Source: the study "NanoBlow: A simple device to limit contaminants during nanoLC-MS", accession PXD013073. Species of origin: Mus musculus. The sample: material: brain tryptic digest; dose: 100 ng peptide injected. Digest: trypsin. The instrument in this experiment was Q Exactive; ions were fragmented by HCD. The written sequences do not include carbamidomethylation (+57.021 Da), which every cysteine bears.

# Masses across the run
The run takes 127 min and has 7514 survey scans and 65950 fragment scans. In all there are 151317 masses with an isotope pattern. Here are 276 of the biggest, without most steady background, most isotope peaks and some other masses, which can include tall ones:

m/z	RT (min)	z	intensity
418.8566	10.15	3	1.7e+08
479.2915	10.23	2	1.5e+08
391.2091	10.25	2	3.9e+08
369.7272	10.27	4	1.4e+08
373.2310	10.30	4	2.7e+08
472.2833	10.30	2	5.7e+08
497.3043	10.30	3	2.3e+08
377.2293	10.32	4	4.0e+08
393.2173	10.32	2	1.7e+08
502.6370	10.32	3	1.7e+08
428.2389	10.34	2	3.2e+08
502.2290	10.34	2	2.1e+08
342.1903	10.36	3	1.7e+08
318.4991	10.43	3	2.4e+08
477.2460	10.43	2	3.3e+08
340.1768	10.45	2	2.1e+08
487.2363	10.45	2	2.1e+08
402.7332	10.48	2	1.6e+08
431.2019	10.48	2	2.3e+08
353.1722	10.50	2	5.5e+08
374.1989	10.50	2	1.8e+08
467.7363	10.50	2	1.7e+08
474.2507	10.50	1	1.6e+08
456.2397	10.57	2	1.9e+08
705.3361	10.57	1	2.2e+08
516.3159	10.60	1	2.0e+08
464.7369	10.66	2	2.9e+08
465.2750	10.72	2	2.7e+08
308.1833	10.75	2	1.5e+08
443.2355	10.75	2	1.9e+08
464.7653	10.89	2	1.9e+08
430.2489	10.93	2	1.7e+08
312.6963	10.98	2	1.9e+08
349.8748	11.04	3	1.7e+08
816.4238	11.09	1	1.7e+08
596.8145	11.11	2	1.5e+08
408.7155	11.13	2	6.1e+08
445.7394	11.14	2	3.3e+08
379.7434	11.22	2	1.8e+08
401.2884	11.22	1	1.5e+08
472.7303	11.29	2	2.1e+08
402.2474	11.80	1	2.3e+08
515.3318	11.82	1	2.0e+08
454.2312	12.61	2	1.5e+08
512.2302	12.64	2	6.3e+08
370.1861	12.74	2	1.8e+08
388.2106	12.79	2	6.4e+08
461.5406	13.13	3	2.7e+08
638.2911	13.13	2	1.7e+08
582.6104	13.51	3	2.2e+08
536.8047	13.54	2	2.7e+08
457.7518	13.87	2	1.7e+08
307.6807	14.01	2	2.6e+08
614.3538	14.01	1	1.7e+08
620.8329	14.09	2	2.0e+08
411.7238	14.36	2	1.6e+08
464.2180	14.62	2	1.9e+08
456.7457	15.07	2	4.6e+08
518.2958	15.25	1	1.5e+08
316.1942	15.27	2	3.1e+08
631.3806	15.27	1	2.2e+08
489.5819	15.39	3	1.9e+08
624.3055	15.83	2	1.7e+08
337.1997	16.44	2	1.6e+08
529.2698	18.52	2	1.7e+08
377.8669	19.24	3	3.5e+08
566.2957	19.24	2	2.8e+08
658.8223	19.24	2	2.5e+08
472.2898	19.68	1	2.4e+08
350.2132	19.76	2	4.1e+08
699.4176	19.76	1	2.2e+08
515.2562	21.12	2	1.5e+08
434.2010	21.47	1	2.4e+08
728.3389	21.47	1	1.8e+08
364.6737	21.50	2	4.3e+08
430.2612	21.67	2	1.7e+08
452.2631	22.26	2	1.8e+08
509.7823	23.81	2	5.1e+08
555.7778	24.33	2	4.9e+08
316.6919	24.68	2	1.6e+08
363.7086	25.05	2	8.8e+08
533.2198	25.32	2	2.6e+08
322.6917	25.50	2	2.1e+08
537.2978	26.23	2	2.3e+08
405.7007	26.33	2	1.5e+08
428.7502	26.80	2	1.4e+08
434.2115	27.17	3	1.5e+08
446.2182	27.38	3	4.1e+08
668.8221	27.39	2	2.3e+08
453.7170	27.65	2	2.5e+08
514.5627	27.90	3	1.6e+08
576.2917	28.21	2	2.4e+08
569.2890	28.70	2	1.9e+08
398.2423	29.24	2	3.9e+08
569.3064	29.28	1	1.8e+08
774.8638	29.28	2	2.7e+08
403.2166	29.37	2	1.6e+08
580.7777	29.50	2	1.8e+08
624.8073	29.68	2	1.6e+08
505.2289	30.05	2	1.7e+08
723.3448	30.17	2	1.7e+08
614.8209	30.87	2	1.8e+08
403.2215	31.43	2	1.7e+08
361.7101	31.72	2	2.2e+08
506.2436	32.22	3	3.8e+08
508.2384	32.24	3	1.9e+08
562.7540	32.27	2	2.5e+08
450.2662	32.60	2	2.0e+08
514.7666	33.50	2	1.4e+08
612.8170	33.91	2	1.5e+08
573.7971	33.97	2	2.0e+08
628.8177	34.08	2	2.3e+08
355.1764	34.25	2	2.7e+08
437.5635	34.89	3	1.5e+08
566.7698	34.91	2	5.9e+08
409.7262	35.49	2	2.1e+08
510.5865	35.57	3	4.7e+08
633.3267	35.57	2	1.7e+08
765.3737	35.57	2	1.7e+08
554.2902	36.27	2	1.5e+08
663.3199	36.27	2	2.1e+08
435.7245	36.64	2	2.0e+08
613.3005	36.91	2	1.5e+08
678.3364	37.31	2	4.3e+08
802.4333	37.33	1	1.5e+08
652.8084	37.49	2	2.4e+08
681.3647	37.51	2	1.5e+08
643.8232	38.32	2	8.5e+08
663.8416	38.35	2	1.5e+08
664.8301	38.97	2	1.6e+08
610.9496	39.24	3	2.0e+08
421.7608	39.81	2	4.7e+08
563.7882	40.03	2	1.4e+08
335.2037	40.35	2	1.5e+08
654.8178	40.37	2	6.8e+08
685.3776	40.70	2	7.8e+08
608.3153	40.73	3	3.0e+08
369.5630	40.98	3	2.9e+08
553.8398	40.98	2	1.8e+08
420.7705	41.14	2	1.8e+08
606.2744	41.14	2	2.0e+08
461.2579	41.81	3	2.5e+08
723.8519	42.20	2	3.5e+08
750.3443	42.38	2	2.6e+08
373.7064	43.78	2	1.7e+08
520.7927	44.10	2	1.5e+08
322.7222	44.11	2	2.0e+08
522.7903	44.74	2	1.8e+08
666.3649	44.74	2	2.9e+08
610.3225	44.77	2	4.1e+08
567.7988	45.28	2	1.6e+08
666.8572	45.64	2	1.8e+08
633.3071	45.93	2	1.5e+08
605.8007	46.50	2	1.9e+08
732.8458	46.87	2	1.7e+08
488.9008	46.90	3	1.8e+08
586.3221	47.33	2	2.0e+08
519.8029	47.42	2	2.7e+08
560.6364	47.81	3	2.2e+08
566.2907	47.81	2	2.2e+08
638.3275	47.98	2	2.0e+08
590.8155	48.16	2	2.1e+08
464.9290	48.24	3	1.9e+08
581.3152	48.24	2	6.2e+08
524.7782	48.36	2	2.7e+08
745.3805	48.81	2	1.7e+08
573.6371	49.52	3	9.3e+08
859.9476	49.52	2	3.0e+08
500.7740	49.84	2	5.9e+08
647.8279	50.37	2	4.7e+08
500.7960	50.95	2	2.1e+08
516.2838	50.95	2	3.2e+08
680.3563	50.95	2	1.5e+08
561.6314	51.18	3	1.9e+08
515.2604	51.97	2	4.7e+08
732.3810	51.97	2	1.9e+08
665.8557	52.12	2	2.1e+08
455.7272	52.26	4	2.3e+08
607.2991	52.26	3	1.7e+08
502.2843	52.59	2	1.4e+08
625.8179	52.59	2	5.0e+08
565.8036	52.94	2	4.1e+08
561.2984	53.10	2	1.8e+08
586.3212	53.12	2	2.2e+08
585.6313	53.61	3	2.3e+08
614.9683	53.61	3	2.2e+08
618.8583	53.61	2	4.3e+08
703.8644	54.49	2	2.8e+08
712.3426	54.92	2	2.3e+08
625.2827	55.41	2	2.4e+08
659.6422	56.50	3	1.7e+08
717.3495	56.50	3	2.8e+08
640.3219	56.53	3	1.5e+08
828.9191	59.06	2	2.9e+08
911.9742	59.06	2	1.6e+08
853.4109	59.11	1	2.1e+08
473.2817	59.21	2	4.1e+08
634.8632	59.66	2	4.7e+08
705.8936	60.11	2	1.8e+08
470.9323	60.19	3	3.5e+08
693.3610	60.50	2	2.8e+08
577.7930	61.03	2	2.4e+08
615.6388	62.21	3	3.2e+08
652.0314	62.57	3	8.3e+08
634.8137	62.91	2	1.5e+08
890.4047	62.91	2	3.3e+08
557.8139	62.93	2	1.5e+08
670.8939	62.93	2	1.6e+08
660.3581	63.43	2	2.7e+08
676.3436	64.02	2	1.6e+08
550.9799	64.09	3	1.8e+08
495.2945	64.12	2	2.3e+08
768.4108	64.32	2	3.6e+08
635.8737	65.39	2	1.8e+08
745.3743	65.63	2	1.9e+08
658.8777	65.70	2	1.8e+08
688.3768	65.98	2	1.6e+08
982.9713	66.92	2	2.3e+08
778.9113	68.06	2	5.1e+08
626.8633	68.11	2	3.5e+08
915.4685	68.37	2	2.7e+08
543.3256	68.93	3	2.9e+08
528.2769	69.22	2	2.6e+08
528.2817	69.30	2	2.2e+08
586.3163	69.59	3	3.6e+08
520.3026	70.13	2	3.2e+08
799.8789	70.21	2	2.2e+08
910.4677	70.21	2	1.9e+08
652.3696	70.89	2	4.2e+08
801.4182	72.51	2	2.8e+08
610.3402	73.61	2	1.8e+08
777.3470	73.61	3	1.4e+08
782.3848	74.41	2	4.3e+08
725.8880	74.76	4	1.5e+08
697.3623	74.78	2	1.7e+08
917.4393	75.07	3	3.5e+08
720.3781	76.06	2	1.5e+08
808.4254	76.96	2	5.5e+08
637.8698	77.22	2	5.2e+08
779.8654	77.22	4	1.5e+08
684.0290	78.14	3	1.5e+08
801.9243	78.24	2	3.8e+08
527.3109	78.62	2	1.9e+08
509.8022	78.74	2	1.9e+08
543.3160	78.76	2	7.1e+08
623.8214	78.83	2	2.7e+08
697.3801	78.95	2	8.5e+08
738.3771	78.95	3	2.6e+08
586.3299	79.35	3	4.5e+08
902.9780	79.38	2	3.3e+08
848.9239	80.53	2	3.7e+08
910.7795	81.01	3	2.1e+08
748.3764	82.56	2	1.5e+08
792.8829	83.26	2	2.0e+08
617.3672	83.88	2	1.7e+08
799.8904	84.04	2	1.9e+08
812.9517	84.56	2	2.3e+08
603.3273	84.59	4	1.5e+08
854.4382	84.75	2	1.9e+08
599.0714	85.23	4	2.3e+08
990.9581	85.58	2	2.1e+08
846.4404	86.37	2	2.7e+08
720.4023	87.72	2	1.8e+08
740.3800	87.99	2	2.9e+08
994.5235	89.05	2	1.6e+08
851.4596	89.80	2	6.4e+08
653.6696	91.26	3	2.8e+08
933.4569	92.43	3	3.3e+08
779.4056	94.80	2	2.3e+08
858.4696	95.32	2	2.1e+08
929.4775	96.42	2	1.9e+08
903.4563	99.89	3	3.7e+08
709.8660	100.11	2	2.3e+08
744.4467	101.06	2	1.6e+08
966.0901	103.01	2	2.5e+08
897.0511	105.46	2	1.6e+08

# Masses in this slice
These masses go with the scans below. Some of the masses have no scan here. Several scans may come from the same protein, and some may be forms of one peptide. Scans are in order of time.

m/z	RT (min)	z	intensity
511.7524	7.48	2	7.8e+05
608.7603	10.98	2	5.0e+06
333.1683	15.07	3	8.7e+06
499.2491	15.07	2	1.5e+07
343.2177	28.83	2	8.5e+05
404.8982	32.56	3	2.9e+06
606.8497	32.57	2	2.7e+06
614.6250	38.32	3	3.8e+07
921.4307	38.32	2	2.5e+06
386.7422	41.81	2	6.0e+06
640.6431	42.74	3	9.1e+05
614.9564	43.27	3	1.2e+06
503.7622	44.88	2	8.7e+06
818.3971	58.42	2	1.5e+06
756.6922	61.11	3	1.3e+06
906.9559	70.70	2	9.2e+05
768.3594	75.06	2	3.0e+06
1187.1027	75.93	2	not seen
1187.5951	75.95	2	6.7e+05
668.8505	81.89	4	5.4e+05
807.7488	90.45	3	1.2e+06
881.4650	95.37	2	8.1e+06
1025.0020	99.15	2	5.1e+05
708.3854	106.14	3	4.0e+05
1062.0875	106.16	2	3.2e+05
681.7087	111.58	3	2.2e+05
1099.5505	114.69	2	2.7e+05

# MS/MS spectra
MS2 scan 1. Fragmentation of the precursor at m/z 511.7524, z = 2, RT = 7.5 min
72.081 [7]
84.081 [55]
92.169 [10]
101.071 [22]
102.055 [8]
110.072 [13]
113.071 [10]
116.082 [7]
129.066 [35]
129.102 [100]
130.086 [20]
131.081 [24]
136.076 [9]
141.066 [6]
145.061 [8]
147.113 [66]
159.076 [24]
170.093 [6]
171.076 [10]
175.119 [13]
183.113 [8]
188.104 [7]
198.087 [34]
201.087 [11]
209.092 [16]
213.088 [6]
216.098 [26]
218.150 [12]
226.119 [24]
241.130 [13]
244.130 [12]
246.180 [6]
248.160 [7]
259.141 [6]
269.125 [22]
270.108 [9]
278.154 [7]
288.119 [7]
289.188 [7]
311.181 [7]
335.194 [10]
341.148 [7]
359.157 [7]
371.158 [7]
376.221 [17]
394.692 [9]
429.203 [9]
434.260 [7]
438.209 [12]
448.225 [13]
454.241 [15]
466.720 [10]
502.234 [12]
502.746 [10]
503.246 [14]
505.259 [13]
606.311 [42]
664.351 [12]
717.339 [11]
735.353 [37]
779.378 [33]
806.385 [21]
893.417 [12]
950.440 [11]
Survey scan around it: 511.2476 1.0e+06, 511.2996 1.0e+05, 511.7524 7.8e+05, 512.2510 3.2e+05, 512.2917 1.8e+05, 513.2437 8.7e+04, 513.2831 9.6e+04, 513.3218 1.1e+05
What each peak is: 147.11 -> y1, 248.16 -> y2, 335.19 -> y3, 434.26 -> y4, 664.35 -> y6, 779.38 -> y7, 454.24 -> y8 2+, 244.13 -> b2, 359.16 -> b3, 129.10 -> y1-H2O, 130.09 -> y1-NH3, 226.12 -> b2-H2O, 341.15 -> b3-H2O, 502.75 -> prec-H2O 2+, 503.25 -> prec-NH3 2+, 72.08 -> imm. V, 84.08 -> imm. K-NH3, 102.06 -> imm. E
Call: DKDTEVSTK, 98%
Likely also present: AGSAETESAAK, charge 2, m/z 511.24; its peaks: 129.07 -> b2, 216.10 -> b3, 218.15 -> y2, 289.19 -> y3, 376.22 -> y4, 505.26 -> y5, 606.31 -> y6, 735.35 -> y7, 806.39 -> y8, 893.42 -> y9, 950.44 -> y10

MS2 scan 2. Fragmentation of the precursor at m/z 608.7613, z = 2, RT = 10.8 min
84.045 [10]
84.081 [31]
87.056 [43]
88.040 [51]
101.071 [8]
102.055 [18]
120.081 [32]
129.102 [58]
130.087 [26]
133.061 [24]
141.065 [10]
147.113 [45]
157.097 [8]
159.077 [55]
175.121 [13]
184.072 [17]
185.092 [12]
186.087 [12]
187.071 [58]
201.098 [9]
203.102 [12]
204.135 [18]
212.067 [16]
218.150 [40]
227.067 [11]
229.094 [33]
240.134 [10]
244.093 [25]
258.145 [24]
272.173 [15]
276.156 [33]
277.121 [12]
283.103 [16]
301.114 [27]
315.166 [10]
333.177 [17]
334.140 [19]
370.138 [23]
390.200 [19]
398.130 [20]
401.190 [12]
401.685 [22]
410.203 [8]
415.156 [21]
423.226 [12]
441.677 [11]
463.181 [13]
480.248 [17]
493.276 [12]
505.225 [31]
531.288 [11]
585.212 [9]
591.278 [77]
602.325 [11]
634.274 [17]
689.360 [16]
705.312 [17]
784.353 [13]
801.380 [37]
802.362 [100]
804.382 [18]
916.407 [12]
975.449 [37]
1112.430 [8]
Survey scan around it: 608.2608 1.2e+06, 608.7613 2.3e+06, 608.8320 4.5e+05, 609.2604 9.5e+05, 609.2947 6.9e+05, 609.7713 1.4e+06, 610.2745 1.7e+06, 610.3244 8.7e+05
What each peak is: 147.11 -> y1, 218.15 -> y2, 333.18 -> y3, 390.20 -> y4, 505.23 -> y5, 634.27 -> y6, 705.31 -> y7, 802.36 -> y8, 401.69 -> y8 2+, 916.41 -> y9, 187.07 -> b2, 301.11 -> b3, 415.16 -> b4, 129.10 -> y1-H2O, 130.09 -> y1-NH3, 315.17 -> y3-H2O, 784.35 -> y8-H2O, 283.10 -> b3-H2O, 398.13 -> b4-NH3, 88.04 -> a1, 159.08 -> a2, 186.09 -> internal AN, 201.10 -> internal NN-CO, 229.09 -> internal NN, 244.09 -> internal GDA, 585.21 -> internal PAEN[Deamidated]GD, 84.05 -> imm. E-H2O, 84.08 -> imm. K-NH3, 87.06 -> imm. N, 102.06 -> imm. E
Call: DANNPAEN[Deamidated]GDAK, 99%

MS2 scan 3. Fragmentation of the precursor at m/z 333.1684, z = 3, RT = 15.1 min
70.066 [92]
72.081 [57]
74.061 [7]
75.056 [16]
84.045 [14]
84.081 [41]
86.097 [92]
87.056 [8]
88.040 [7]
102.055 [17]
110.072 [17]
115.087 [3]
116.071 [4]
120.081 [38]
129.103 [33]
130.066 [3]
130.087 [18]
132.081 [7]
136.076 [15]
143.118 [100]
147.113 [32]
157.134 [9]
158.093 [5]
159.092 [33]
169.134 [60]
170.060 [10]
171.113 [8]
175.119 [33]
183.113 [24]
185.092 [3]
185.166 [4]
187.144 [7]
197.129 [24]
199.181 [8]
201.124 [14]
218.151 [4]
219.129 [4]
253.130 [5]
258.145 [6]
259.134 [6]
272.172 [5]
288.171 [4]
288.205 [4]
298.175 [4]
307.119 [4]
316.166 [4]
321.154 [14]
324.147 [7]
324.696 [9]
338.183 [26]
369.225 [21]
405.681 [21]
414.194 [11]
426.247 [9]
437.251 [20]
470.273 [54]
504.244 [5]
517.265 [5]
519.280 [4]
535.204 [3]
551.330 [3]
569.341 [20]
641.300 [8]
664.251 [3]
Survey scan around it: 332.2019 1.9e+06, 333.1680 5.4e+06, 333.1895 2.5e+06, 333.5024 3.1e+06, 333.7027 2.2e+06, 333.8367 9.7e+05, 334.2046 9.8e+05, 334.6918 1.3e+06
What each peak is: 147.11 -> y1, 74.06 -> y1 2+, 504.24 -> y4, 641.30 -> y5, 321.15 -> y5 2+, 414.19 -> y6 2+, 171.11 -> b2, 129.10 -> y1-H2O, 130.09 -> y1-NH3, 258.15 -> y2-H2O, 405.68 -> y6-NH3 2+, 143.12 -> a2, 84.05 -> imm. E-H2O, 84.08 -> imm. K-NH3, 86.10 -> imm. L/I, 87.06 -> imm. N, 102.06 -> imm. E, 110.07 -> imm. H, 159.09 -> imm. W
Call: GIWHNNEK, 95%

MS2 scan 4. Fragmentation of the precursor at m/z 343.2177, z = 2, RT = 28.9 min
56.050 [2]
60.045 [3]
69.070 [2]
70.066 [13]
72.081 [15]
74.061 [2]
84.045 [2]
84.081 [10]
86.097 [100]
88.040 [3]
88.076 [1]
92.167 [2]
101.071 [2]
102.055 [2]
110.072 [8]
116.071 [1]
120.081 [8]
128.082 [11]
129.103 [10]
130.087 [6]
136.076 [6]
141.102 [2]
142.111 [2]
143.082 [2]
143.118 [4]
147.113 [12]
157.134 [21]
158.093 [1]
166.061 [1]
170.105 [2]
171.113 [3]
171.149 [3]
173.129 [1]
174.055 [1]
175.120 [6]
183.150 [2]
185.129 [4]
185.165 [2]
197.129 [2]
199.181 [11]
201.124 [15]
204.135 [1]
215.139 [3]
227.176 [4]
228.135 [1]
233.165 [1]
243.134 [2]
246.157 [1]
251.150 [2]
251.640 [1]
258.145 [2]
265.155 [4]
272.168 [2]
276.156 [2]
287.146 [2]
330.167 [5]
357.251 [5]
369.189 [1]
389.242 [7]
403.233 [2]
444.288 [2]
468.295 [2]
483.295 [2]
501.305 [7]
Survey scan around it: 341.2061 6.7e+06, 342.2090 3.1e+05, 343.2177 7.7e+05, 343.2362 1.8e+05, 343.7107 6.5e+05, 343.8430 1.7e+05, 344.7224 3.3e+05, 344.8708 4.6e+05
What each peak is: 147.11 -> y1, 357.25 -> y3, 501.31 -> y5, 185.13 -> b2, 129.10 -> y1-H2O, 130.09 -> y1-NH3, 483.30 -> y5-H2O, 157.13 -> a2, 143.12 -> internal LG-CO, 171.11 -> internal LG, 258.15 -> internal LGS, 60.05 -> imm. S, 70.07 -> imm. P, 84.08 -> imm. K-NH3, 86.10 -> imm. L/I
Call: ALGSPLK, 85%

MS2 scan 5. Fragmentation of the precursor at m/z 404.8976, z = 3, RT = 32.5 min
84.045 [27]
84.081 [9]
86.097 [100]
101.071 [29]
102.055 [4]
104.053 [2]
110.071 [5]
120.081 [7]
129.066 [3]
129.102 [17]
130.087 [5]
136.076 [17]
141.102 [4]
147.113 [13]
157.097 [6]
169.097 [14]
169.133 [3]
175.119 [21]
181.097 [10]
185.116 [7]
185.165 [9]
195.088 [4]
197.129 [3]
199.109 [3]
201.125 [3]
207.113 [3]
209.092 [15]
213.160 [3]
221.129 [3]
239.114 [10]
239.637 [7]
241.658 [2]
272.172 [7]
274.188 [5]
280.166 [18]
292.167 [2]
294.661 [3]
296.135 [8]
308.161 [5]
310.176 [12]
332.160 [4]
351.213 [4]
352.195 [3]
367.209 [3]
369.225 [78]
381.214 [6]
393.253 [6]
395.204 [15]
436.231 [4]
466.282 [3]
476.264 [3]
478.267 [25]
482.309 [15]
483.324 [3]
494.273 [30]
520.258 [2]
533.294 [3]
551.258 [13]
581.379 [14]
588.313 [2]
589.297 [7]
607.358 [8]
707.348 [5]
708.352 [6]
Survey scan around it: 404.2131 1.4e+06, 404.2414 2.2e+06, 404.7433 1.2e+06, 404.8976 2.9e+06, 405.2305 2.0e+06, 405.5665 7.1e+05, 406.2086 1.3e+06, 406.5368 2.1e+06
What each peak is: 147.11 -> y1, 310.18 -> y2, 381.21 -> y3, 478.27 -> y4, 239.64 -> y4 2+, 239.11 -> b2, 296.14 -> b3, 395.20 -> b4, 494.27 -> b5, 607.36 -> b6, 129.10 -> y1-H2O, 130.09 -> y1-NH3, 292.17 -> y2-H2O, 589.30 -> y5-NH3, 476.26 -> b5-H2O, 367.21 -> a4, 332.16 -> internal PAY, 84.05 -> imm. Q-NH3, 84.08 -> imm. K-NH3, 86.10 -> imm. L/I, 101.07 -> imm. Q, 110.07 -> imm. H, 136.08 -> imm. Y
Call: THGVVIQPAYK, 99%

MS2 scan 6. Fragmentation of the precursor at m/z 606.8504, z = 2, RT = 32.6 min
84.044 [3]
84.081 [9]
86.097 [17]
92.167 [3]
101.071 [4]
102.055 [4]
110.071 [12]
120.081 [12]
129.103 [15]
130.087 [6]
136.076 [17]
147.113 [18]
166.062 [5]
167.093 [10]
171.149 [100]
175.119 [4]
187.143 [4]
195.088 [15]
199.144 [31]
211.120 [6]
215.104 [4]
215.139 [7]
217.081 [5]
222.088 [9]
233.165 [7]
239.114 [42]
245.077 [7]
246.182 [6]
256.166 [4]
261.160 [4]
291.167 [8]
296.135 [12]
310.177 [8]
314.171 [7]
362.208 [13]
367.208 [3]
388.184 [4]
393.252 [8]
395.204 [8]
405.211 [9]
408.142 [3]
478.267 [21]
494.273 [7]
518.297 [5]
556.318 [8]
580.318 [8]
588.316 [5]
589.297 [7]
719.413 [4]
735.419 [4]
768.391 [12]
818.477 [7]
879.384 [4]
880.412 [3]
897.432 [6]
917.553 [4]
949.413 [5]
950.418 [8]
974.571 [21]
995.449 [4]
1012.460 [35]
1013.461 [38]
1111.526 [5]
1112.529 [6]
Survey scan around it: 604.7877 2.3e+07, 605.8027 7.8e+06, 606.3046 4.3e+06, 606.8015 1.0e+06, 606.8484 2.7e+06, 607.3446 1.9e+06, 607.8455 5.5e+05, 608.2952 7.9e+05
The same neutral mass as scan 5, at another charge and at about the same time. Shared peaks include scan 5's b2, b3, b4, b5, y1, y2 and y4.
What each peak is: 147.11 -> y1, 310.18 -> y2, 478.27 -> y4, 719.41 -> y6, 818.48 -> y7, 917.55 -> y8, 974.57 -> y9, 556.32 -> y10 2+, 239.11 -> b2, 296.14 -> b3, 395.20 -> b4, 494.27 -> b5, 735.42 -> b7, 129.10 -> y1-H2O, 130.09 -> y1-NH3, 589.30 -> y5-NH3, 211.12 -> a2, 367.21 -> a4, 256.17 -> internal GVV, 84.04 -> imm. Q-NH3, 84.08 -> imm. K-NH3, 86.10 -> imm. L/I, 101.07 -> imm. Q, 110.07 -> imm. H, 136.08 -> imm. Y
Call: THGVVIQPAYK, 90%

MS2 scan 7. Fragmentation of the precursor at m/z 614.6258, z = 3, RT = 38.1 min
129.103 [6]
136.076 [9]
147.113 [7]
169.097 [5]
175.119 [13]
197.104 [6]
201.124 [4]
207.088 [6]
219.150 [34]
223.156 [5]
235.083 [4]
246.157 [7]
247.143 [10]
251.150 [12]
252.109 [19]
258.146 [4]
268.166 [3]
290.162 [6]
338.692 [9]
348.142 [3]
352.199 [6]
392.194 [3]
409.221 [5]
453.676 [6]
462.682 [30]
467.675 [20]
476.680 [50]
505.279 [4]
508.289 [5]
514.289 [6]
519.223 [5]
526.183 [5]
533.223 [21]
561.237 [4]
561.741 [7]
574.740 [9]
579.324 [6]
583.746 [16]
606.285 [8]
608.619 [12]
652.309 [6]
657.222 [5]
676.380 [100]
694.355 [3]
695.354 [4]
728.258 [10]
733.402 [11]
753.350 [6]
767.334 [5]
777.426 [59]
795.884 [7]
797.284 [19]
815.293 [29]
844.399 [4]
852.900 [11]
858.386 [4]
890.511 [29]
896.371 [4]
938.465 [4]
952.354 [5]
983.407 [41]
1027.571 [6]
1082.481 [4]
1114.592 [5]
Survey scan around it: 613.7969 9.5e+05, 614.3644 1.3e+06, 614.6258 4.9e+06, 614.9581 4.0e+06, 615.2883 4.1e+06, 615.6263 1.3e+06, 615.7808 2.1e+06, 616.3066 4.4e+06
What each peak is: 175.12 -> y1, 246.16 -> y2, 409.22 -> y3, 508.29 -> y4, 579.32 -> y5, 676.38 -> y6, 338.69 -> y6 2+, 777.43 -> y7, 890.51 -> y8, 1027.57 -> y9, 514.29 -> y9 2+, 795.88 -> y14 2+, 852.90 -> y15 2+, 252.11 -> b2, 526.18 -> b4, 657.22 -> b5, 728.26 -> b6, 815.29 -> b7, 952.35 -> b8, 476.68 -> b8 2+, 533.22 -> b9 2+, 583.75 -> b10 2+, 392.19 -> y3-NH3, 505.28 -> y9-H2O 2+, 235.08 -> b2-NH3, 348.14 -> b3-H2O, 797.28 -> b7-H2O, 467.68 -> b8-H2O 2+, 574.74 -> b10-H2O 2+, 608.62 -> prec-H2O 3+, 169.10 -> internal PA, 223.16 -> internal HL-CO, 251.15 -> internal HL, 268.17 -> internal PAV, 352.20 -> internal HLT, 136.08 -> imm. Y
Call: HNNCMASHLTPAVYAR, 99%

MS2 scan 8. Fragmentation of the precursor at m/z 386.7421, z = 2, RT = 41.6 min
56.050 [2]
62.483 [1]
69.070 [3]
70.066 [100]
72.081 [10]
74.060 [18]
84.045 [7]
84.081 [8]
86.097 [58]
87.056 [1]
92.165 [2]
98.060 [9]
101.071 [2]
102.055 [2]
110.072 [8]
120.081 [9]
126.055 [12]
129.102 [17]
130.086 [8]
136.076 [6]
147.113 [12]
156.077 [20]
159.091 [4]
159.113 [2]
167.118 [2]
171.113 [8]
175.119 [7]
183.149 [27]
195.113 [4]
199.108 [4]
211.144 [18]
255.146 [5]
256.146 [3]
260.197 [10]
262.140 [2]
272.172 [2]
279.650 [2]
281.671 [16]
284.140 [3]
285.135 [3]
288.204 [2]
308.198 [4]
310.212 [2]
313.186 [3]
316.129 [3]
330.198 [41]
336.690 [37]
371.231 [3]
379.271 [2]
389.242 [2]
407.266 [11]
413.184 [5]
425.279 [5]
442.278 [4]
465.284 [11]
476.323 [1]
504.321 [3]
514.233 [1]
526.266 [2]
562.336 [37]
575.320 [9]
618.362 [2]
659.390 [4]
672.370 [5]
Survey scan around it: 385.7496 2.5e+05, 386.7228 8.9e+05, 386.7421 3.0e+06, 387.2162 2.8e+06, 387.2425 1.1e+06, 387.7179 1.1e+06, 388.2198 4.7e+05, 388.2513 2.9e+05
What each peak is: 156.08 -> y1, 255.15 -> y2, 465.28 -> y4, 562.34 -> y5, 281.67 -> y5 2+, 659.39 -> y6, 330.20 -> y6 2+, 211.14 -> b2, 308.20 -> b3, 183.15 -> a2, 167.12 -> internal PP-CO, 195.11 -> internal PP, 310.21 -> internal PLV, 407.27 -> internal PPLV, 504.32 -> internal PPPLV, 70.07 -> imm. P, 72.08 -> imm. V, 86.10 -> imm. L/I, 110.07 -> imm. H
Call: IPPPLVH, 90%

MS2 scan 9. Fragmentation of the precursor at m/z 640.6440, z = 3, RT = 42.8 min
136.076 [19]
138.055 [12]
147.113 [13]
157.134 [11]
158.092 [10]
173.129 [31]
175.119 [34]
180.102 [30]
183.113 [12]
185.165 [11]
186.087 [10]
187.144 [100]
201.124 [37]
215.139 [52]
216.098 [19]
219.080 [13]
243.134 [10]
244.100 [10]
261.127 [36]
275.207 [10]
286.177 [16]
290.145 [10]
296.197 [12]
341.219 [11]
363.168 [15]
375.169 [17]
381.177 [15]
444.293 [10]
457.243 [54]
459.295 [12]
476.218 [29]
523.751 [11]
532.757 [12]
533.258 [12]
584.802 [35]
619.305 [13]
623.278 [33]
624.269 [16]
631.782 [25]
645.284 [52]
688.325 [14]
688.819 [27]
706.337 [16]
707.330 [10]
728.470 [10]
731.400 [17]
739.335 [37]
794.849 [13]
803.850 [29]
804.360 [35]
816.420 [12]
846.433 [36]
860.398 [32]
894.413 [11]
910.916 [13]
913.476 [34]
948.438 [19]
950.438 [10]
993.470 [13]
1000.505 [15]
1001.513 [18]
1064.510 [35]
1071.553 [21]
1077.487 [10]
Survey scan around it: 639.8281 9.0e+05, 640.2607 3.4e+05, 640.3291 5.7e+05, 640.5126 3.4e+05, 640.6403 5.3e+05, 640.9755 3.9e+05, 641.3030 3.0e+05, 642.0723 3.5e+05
What each peak is: 175.12 -> y1, 290.15 -> y2, 645.28 -> y5, 523.75 -> y8 2+, 631.78 -> y10 2+, 688.82 -> y11 2+, 739.34 -> y12 2+, 803.85 -> y13 2+, 860.40 -> y14 2+, 910.92 -> y15 2+, 201.12 -> b2, 158.09 -> y1-NH3, 623.28 -> y10-NH3 2+, 794.85 -> y13-H2O 2+, 183.11 -> b2-H2O, 296.20 -> b3-H2O, 173.13 -> a2
Call: VTLETNTDCLKPEEDR, 99%

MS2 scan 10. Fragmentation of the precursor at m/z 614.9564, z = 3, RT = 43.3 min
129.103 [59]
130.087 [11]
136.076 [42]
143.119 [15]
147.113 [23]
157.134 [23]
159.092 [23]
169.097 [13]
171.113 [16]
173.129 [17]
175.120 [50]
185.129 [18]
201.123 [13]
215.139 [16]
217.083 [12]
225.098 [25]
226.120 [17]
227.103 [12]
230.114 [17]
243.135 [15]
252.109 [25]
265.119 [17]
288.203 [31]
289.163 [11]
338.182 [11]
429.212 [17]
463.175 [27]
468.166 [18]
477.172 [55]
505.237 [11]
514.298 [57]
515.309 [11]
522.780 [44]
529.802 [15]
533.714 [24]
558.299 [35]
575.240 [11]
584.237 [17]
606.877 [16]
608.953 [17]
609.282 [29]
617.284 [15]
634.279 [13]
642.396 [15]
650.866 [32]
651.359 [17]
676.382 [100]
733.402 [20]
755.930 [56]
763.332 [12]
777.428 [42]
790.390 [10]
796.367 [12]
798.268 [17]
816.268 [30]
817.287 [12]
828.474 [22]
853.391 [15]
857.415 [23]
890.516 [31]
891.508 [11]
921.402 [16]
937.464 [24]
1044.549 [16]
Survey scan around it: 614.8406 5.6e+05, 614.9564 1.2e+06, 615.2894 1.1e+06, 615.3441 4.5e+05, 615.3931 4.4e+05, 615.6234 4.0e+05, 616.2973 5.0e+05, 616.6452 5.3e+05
Against scan 7, this peptide measures about 0.99 Da heavier. Recurring here: scan 7's b2, y1, y6, y7 and y8. Moved by the same mass, divided by the ion's charge: scan 7's b7 to 816.27, b8 2+ to 477.17, b9 2+ to 533.71, b10 2+ to 584.24, y14 2+ to 796.37.
What each peak is: 175.12 -> y1, 676.38 -> y6, 777.43 -> y7, 890.52 -> y8, 796.37 -> y14 2+, 853.39 -> y15 2+, 252.11 -> b2, 816.27 -> b7, 477.17 -> b8 2+, 533.71 -> b9 2+, 584.24 -> b10 2+, 798.27 -> b7-H2O, 468.17 -> b8-H2O 2+, 575.24 -> b10-H2O 2+, 608.95 -> prec-H2O 3+, 609.28 -> prec-NH3 3+, 338.18 -> internal SHL, 136.08 -> imm. Y
Call: HNN[Deamidated]CMASHLTPAVYAR, 75%

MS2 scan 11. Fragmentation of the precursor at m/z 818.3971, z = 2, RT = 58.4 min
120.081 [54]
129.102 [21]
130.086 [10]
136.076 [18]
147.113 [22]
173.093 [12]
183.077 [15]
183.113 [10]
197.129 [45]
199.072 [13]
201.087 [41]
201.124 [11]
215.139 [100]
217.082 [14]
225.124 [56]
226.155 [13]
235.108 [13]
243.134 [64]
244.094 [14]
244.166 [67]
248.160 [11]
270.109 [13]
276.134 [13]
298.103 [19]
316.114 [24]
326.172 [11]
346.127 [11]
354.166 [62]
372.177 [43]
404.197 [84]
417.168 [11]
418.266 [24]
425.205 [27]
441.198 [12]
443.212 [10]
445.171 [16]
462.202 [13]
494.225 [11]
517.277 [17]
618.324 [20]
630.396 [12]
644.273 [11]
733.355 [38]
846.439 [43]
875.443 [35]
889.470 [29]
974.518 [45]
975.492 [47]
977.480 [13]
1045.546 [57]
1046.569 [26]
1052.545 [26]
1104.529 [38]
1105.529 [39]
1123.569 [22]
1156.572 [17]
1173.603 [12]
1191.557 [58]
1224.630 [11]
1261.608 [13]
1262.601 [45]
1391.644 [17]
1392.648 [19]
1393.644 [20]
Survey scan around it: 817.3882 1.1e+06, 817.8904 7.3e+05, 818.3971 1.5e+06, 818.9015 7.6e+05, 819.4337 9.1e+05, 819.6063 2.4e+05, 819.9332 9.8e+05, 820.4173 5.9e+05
What each peak is: 147.11 -> y1, 248.16 -> y2, 418.27 -> y4, 875.44 -> y8, 974.52 -> y9, 1045.55 -> y10, 1173.60 -> y11, 201.09 -> b2, 316.11 -> b3, 129.10 -> y1-H2O, 130.09 -> y1-NH3, 1156.57 -> y11-NH3, 183.08 -> b2-H2O, 298.10 -> b3-H2O, 445.17 -> b4-H2O, 644.27 -> b6-H2O, 173.09 -> a2, 120.08 -> imm. F
Call: EADFQAVDNEVGLTK, 99%

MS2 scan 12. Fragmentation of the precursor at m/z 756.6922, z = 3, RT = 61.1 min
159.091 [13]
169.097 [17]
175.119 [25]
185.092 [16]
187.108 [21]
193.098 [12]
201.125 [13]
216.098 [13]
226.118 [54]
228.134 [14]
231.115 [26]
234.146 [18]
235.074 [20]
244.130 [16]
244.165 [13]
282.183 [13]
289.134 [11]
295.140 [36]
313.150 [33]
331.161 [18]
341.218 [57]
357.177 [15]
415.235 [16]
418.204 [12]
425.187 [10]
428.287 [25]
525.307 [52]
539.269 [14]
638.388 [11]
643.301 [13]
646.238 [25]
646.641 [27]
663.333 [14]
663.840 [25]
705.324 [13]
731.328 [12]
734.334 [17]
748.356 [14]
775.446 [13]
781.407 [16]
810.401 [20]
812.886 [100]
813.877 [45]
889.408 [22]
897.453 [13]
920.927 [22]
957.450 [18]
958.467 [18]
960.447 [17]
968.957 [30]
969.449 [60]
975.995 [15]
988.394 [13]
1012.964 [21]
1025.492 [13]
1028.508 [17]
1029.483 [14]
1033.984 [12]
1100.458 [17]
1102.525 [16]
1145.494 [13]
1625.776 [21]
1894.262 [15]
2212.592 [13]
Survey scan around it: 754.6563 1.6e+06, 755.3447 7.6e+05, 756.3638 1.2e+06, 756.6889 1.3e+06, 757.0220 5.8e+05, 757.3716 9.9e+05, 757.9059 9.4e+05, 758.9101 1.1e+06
What each peak is: 244.17 -> y2, 341.22 -> y3, 525.31 -> y5, 638.39 -> y6, 775.45 -> y7, 812.89 -> y14 2+, 920.93 -> y16 2+, 969.45 -> y17 2+, 1012.96 -> y18 2+, 244.13 -> b3, 331.16 -> b4, 960.45 -> y17-H2O 2+, 226.12 -> b3-H2O, 313.15 -> b4-H2O, 159.09 -> imm. W
Call: GSVSPSQ[Deamidated]PAGDCWYHIPSPPK, 80%; else GSVSPSQPAGDCWYHIPSPPK via the M+1 peak, 5%
Deamidation and a 13C precursor both add about 1 Da.

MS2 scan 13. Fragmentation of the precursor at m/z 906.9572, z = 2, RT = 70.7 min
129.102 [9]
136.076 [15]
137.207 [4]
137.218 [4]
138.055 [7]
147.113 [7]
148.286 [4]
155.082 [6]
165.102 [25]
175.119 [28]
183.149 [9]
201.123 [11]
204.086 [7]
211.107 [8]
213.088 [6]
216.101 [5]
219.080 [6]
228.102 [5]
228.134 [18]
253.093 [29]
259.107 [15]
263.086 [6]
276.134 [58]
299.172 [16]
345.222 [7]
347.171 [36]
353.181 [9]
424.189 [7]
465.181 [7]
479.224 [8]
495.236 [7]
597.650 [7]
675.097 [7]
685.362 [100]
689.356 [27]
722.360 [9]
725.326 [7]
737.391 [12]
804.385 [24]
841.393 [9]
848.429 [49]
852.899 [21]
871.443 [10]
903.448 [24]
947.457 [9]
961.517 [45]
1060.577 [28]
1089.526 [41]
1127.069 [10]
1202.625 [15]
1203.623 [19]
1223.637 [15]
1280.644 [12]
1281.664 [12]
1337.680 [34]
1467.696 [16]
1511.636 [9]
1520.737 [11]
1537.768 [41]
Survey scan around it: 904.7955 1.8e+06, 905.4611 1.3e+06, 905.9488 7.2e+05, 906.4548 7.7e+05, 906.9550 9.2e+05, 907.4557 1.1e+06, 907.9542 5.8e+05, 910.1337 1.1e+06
What each peak is: 175.12 -> y1, 685.36 -> y6, 848.43 -> y7, 961.52 -> y8, 1060.58 -> y9, 1223.64 -> y10, 1337.68 -> y12, 1537.77 -> y14, 276.13 -> b2, 347.17 -> b3, 1520.74 -> y14-NH3, 259.11 -> b2-NH3, 947.46 -> b9-H2O, 299.17 -> internal QIG, 136.08 -> imm. Y
Call: FQAEGGYVLYPQIGDR, 99%

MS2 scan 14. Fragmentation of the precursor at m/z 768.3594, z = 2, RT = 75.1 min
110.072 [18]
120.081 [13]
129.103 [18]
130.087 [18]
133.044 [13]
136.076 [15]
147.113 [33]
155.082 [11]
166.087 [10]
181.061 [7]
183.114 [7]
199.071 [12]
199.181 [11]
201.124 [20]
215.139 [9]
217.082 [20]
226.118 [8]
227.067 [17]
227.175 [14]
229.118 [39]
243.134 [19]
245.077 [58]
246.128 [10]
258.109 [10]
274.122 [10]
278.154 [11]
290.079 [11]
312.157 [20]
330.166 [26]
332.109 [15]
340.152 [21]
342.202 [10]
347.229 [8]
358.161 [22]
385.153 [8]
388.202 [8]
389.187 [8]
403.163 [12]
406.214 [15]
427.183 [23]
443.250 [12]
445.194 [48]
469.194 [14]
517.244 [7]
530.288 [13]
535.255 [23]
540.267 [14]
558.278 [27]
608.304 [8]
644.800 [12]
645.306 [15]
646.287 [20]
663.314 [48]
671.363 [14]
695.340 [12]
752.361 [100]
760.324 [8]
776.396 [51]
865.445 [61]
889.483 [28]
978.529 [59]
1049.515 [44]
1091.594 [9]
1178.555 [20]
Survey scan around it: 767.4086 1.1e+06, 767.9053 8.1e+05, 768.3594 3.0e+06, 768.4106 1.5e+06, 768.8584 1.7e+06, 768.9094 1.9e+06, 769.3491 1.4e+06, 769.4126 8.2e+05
What each peak is: 147.11 -> y1, 278.15 -> y2, 406.21 -> y3, 535.26 -> y4, 663.31 -> y5, 776.40 -> y6, 889.48 -> y7, 1049.52 -> y8, 1178.56 -> y9, 245.08 -> b2, 358.16 -> b3, 760.32 -> b6, 129.10 -> y1-H2O, 130.09 -> y1-NH3, 388.20 -> y3-H2O, 389.19 -> y3-NH3, 517.24 -> y4-H2O, 645.31 -> y5-H2O, 646.29 -> y5-NH3, 227.07 -> b2-H2O, 340.15 -> b3-H2O, 469.19 -> b4-H2O, 217.08 -> a2, 330.17 -> a3, 199.18 -> internal LI-CO, 215.14 -> internal LE-CO, 227.18 -> internal LI, 243.13 -> internal LE, 246.13 -> internal CL-CO, 258.11 -> internal QE, 274.12 -> internal CL, 290.08 -> internal EC, 385.15 -> internal LEC-H2O, 403.16 -> internal LEC, 133.04 -> imm. C(cam)
Call: EDLECLIQEQMK, 99%
Likely also present: LDTDILLGSTCSLK, charge 2, m/z 768.41; its peaks: 229.12 -> b2, 347.23 -> y3, 445.19 -> b4, 558.28 -> b5, 608.30 -> y5, 671.36 -> b6, 695.34 -> y6, 752.36 -> y7, 865.45 -> y8, 978.53 -> y9

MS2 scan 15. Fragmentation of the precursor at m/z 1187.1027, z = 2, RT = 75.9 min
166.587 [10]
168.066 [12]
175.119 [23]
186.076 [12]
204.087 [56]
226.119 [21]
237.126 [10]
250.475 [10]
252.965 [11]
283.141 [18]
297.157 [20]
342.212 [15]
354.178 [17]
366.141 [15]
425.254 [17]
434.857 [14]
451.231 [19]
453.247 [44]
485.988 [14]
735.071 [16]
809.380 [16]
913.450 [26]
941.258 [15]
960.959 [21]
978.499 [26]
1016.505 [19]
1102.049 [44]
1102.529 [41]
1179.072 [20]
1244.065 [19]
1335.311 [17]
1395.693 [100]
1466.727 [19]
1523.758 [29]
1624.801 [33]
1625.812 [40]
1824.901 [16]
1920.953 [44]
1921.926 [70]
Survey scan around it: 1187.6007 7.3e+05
What each peak is: 175.12 -> y1, 451.23 -> y3, 913.45 -> y7, 1395.69 -> y12, 1466.73 -> y13, 1523.76 -> y14, 1624.80 -> y15, 1920.95 -> y18, 1102.05 -> y21 2+, 453.25 -> b5, 978.50 -> b11, 1016.51 -> y19-NH3 2+, 425.25 -> a5, 226.12 -> internal PQ, 283.14 -> internal GPQ, 297.16 -> internal QPA, 354.18 -> internal AGPQ, 1625.81 -> y15 13C
Call: VAGPQPAQTGAPQGSLGEYLFER, 90%

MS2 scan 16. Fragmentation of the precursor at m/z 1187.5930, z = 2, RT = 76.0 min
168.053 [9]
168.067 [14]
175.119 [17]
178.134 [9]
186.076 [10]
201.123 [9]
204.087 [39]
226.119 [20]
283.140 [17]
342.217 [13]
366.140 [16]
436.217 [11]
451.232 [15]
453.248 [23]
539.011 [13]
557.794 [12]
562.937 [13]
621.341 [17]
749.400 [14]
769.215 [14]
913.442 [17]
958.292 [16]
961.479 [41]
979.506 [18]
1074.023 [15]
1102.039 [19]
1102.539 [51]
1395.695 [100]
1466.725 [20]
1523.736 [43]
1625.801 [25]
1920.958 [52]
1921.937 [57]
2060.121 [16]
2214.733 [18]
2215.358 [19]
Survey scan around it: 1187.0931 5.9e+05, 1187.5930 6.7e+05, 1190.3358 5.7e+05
What each peak is: -
Call: not identified

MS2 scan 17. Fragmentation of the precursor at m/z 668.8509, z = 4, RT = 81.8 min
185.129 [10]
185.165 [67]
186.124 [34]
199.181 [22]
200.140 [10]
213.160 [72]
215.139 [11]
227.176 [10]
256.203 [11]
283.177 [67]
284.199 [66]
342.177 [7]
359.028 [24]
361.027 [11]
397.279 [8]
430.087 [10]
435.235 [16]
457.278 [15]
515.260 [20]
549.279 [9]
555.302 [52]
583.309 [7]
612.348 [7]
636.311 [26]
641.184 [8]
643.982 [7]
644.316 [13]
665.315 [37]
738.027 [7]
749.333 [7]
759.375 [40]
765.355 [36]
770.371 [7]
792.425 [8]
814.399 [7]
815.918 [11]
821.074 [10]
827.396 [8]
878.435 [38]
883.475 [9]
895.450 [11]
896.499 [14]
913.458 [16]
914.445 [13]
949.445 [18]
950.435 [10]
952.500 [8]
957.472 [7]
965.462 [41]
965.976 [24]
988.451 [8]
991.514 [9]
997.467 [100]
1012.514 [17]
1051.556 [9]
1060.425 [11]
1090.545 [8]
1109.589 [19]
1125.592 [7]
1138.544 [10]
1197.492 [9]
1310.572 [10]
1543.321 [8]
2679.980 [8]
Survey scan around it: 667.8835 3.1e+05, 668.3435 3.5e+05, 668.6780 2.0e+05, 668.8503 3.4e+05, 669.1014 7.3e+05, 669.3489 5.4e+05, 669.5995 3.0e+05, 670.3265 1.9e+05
What each peak is: 1060.43 -> y8, 1197.49 -> y9, 1310.57 -> y10, 997.47 -> y16 2+, 665.32 -> y16 3+, 1138.54 -> y19 2+, 759.38 -> y19 3+, 213.16 -> b2, 284.20 -> b3, 397.28 -> b4, 988.45 -> y16-H2O 2+, 1109.59 -> b20-H2O 2+, 185.17 -> a2, 256.20 -> a3, 283.18 -> internal PGK
Call: VLALPGKPPFLTQLHSCFQTM[Oxidation]DR, 90%

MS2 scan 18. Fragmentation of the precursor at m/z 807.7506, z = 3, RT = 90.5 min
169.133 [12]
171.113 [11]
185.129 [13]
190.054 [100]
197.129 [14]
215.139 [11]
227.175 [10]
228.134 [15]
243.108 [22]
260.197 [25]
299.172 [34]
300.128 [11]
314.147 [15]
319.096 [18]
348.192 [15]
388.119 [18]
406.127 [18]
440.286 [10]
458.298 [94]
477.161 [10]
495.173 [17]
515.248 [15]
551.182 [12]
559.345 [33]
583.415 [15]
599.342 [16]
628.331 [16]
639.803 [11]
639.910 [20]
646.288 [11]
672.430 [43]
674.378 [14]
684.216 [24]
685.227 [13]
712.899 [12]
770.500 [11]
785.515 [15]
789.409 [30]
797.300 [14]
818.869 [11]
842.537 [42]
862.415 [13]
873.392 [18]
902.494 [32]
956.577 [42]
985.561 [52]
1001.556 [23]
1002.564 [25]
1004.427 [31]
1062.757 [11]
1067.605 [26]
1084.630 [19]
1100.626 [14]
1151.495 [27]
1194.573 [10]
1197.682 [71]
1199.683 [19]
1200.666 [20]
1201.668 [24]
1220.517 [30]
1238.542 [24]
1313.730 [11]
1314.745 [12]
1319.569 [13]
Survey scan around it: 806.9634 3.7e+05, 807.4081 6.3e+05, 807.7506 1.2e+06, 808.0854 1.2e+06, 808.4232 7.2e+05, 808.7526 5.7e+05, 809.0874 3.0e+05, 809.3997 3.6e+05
What each peak is: 260.20 -> y2, 458.30 -> y4, 559.35 -> y5, 672.43 -> y6, 785.52 -> y7, 842.54 -> y8, 956.58 -> y9, 1084.63 -> y10, 185.13 -> b2, 348.19 -> b3, 873.39 -> b7, 1004.43 -> b8, 1151.50 -> b9, 1238.54 -> b10, 818.87 -> b14 2+, 440.29 -> y4-H2O, 1067.61 -> y10-NH3, 1220.52 -> b10-H2O, 300.13 -> internal QNG
Call: AIYIHCDMFSVQNGLLTPTLK, 99%

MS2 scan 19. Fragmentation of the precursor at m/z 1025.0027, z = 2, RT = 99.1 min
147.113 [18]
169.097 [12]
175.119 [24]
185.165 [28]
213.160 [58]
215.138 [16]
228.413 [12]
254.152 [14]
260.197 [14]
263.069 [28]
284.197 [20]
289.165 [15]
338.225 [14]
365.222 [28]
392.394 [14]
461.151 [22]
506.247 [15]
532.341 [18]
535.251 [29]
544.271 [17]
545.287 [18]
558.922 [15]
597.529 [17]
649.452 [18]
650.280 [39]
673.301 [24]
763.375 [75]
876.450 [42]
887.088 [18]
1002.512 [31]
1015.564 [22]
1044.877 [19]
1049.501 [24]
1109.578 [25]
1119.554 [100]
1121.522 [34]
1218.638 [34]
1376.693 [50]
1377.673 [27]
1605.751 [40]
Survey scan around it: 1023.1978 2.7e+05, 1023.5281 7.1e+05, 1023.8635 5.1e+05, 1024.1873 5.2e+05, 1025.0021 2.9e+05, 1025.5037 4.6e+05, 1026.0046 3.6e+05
What each peak is: 147.11 -> y1, 535.25 -> y4, 650.28 -> y5, 763.38 -> y6, 876.45 -> y7, 1119.55 -> y9, 1218.64 -> y10, 1376.69 -> y12, 1605.75 -> y15, 213.16 -> b2, 284.20 -> b3, 673.30 -> b7, 185.17 -> a2
Call: VLACGGDGTVGWILDCIDK, 99%

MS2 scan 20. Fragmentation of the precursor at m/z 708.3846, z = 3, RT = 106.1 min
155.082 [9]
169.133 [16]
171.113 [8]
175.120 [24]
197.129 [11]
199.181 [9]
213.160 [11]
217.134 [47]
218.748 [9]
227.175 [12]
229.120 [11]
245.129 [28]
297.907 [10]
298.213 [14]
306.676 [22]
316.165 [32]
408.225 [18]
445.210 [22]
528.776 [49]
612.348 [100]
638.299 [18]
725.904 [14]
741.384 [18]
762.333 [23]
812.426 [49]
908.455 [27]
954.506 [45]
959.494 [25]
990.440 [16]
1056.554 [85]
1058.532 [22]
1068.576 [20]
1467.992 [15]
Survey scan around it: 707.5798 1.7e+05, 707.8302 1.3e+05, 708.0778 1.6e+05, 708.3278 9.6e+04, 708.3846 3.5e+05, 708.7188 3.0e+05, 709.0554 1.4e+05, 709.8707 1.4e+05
What each peak is: 175.12 -> y1, 612.35 -> y6, 306.68 -> y6 2+, 741.38 -> y7, 812.43 -> y8, 959.49 -> y9, 1056.55 -> y10, 528.78 -> y10 2+, 954.51 -> b11, 155.08 -> internal PG, 169.13 -> internal PV-CO, 171.11 -> internal LG, 197.13 -> internal PV, 217.13 -> internal PF-CO, 245.13 -> internal PF, 316.17 -> internal PFA, 408.23 -> internal PGGPV, 445.21 -> internal PFAE
Call: APGGPVSAFLGIPFAEPPVGSR, 90%

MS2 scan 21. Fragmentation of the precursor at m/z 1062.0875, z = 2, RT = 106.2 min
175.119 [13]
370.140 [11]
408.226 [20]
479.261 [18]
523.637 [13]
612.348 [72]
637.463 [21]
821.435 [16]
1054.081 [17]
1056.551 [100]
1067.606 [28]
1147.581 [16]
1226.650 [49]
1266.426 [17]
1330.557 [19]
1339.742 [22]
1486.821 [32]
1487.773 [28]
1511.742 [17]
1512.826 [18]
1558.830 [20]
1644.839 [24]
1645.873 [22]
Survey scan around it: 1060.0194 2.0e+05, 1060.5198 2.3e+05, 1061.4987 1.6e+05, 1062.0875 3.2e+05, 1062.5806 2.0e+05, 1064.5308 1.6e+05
The same neutral mass as scan 20, in a different charge state and at about the same time. The peaks in common include scan 20's y1, y6 and y10.
What each peak is: 175.12 -> y1, 612.35 -> y6, 1056.55 -> y10, 1226.65 -> y12, 1339.74 -> y13, 1486.82 -> y14, 479.26 -> b6, 1067.61 -> b12, 408.23 -> internal PGGPV
Call: APGGPVSAFLGIPFAEPPVGSR, 90%

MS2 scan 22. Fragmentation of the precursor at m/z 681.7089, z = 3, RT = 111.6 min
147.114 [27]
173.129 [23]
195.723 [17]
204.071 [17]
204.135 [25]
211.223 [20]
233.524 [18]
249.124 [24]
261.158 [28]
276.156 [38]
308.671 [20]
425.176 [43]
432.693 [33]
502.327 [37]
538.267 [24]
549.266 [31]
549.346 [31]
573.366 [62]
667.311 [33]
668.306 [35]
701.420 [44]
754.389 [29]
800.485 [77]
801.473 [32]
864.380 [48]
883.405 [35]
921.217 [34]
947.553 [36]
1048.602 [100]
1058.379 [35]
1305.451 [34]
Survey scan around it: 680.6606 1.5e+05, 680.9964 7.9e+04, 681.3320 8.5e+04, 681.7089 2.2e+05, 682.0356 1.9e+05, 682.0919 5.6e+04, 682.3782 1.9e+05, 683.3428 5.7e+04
What each peak is: 147.11 -> y1, 276.16 -> y2, 502.33 -> y4, 573.37 -> y5, 701.42 -> y6, 800.49 -> y7, 947.55 -> y8, 1048.60 -> y9, 425.18 -> b4, 538.27 -> b5, 667.31 -> b6, 864.38 -> b8-H2O, 432.69 -> b8-H2O 2+, 249.12 -> internal TF
Call: DTHALEQSLTFVQALIEK, 90%

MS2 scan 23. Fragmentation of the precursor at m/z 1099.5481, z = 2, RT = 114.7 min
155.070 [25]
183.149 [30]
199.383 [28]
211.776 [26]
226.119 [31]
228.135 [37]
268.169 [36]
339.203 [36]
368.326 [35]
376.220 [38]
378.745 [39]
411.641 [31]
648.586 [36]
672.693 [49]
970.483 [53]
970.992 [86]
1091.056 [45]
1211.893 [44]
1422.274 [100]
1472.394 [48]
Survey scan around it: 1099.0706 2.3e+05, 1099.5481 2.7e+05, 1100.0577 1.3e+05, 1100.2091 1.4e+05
What each peak is: -
Call: unidentified

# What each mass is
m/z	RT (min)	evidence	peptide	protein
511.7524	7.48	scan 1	DKDTEVSTK	Rtn1
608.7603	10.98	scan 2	DANNPAEN[Deamidated]GDAK	Hmgn2
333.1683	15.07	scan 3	GIWHNNEK	Ckmt1
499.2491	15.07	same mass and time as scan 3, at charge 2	GIWHNNEK	Ckmt1
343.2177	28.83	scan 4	ALGSPLK	Map7d2
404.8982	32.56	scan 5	THGVVIQPAYK	Cd200
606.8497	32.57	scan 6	THGVVIQPAYK	Cd200
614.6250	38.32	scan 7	HNNCMASHLTPAVYAR	Ckmt1
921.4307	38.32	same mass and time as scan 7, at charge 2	HNNCMASHLTPAVYAR	Ckmt1
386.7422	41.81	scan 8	IPPPLVH	Ckmt1
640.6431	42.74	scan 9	VTLETNTDCLKPEEDR	Slk
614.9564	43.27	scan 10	HNN[Deamidated]CMASHLTPAVYAR (uncertain)	Ckmt1, if the peptide is right
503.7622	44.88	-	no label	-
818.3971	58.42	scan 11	EADFQAVDNEVGLTK	Slk
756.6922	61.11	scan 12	GSVSPSQ[Deamidated]PAGDCWYHIPSPPK (uncertain)	Tecpr1
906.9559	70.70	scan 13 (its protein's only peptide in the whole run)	FQAEGGYVLYPQIGDR	Efnb3 (rests on one peptide)
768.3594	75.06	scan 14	EDLECLIQEQMK	Add3
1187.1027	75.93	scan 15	VAGPQPAQTGAPQGSLGEYLFER	Ftl1
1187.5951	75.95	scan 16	no label	-
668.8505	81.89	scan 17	VLALPGKPPFLTQLHSCFQTM[Oxidation]DR	Prkcb
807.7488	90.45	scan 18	AIYIHCDMFSVQNGLLTPTLK	Acsl6
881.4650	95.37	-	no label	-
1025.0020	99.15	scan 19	VLACGGDGTVGWILDCIDK	Dgkg
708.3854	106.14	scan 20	APGGPVSAFLGIPFAEPPVGSR	Ache
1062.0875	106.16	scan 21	APGGPVSAFLGIPFAEPPVGSR	Ache
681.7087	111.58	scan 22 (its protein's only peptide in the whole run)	DTHALEQSLTFVQALIEK	Grm4 (rests on one peptide)
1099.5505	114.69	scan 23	no label	-

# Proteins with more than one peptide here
- Scans 3, 7 and 8: 3 peptides of Creatine kinase U-type, mitochondrial (Ckmt1, P30275). These scans cover residues 60-75, 250-257 and 409-415 of its 418 residues. Scan 10 may belong here too.
- Scans 9 and 11: 2 peptides of STE20-like serine/threonine-protein kinase (Slk, O54988). These scans cover residues 454-469 and 506-520 of its 1233 residues.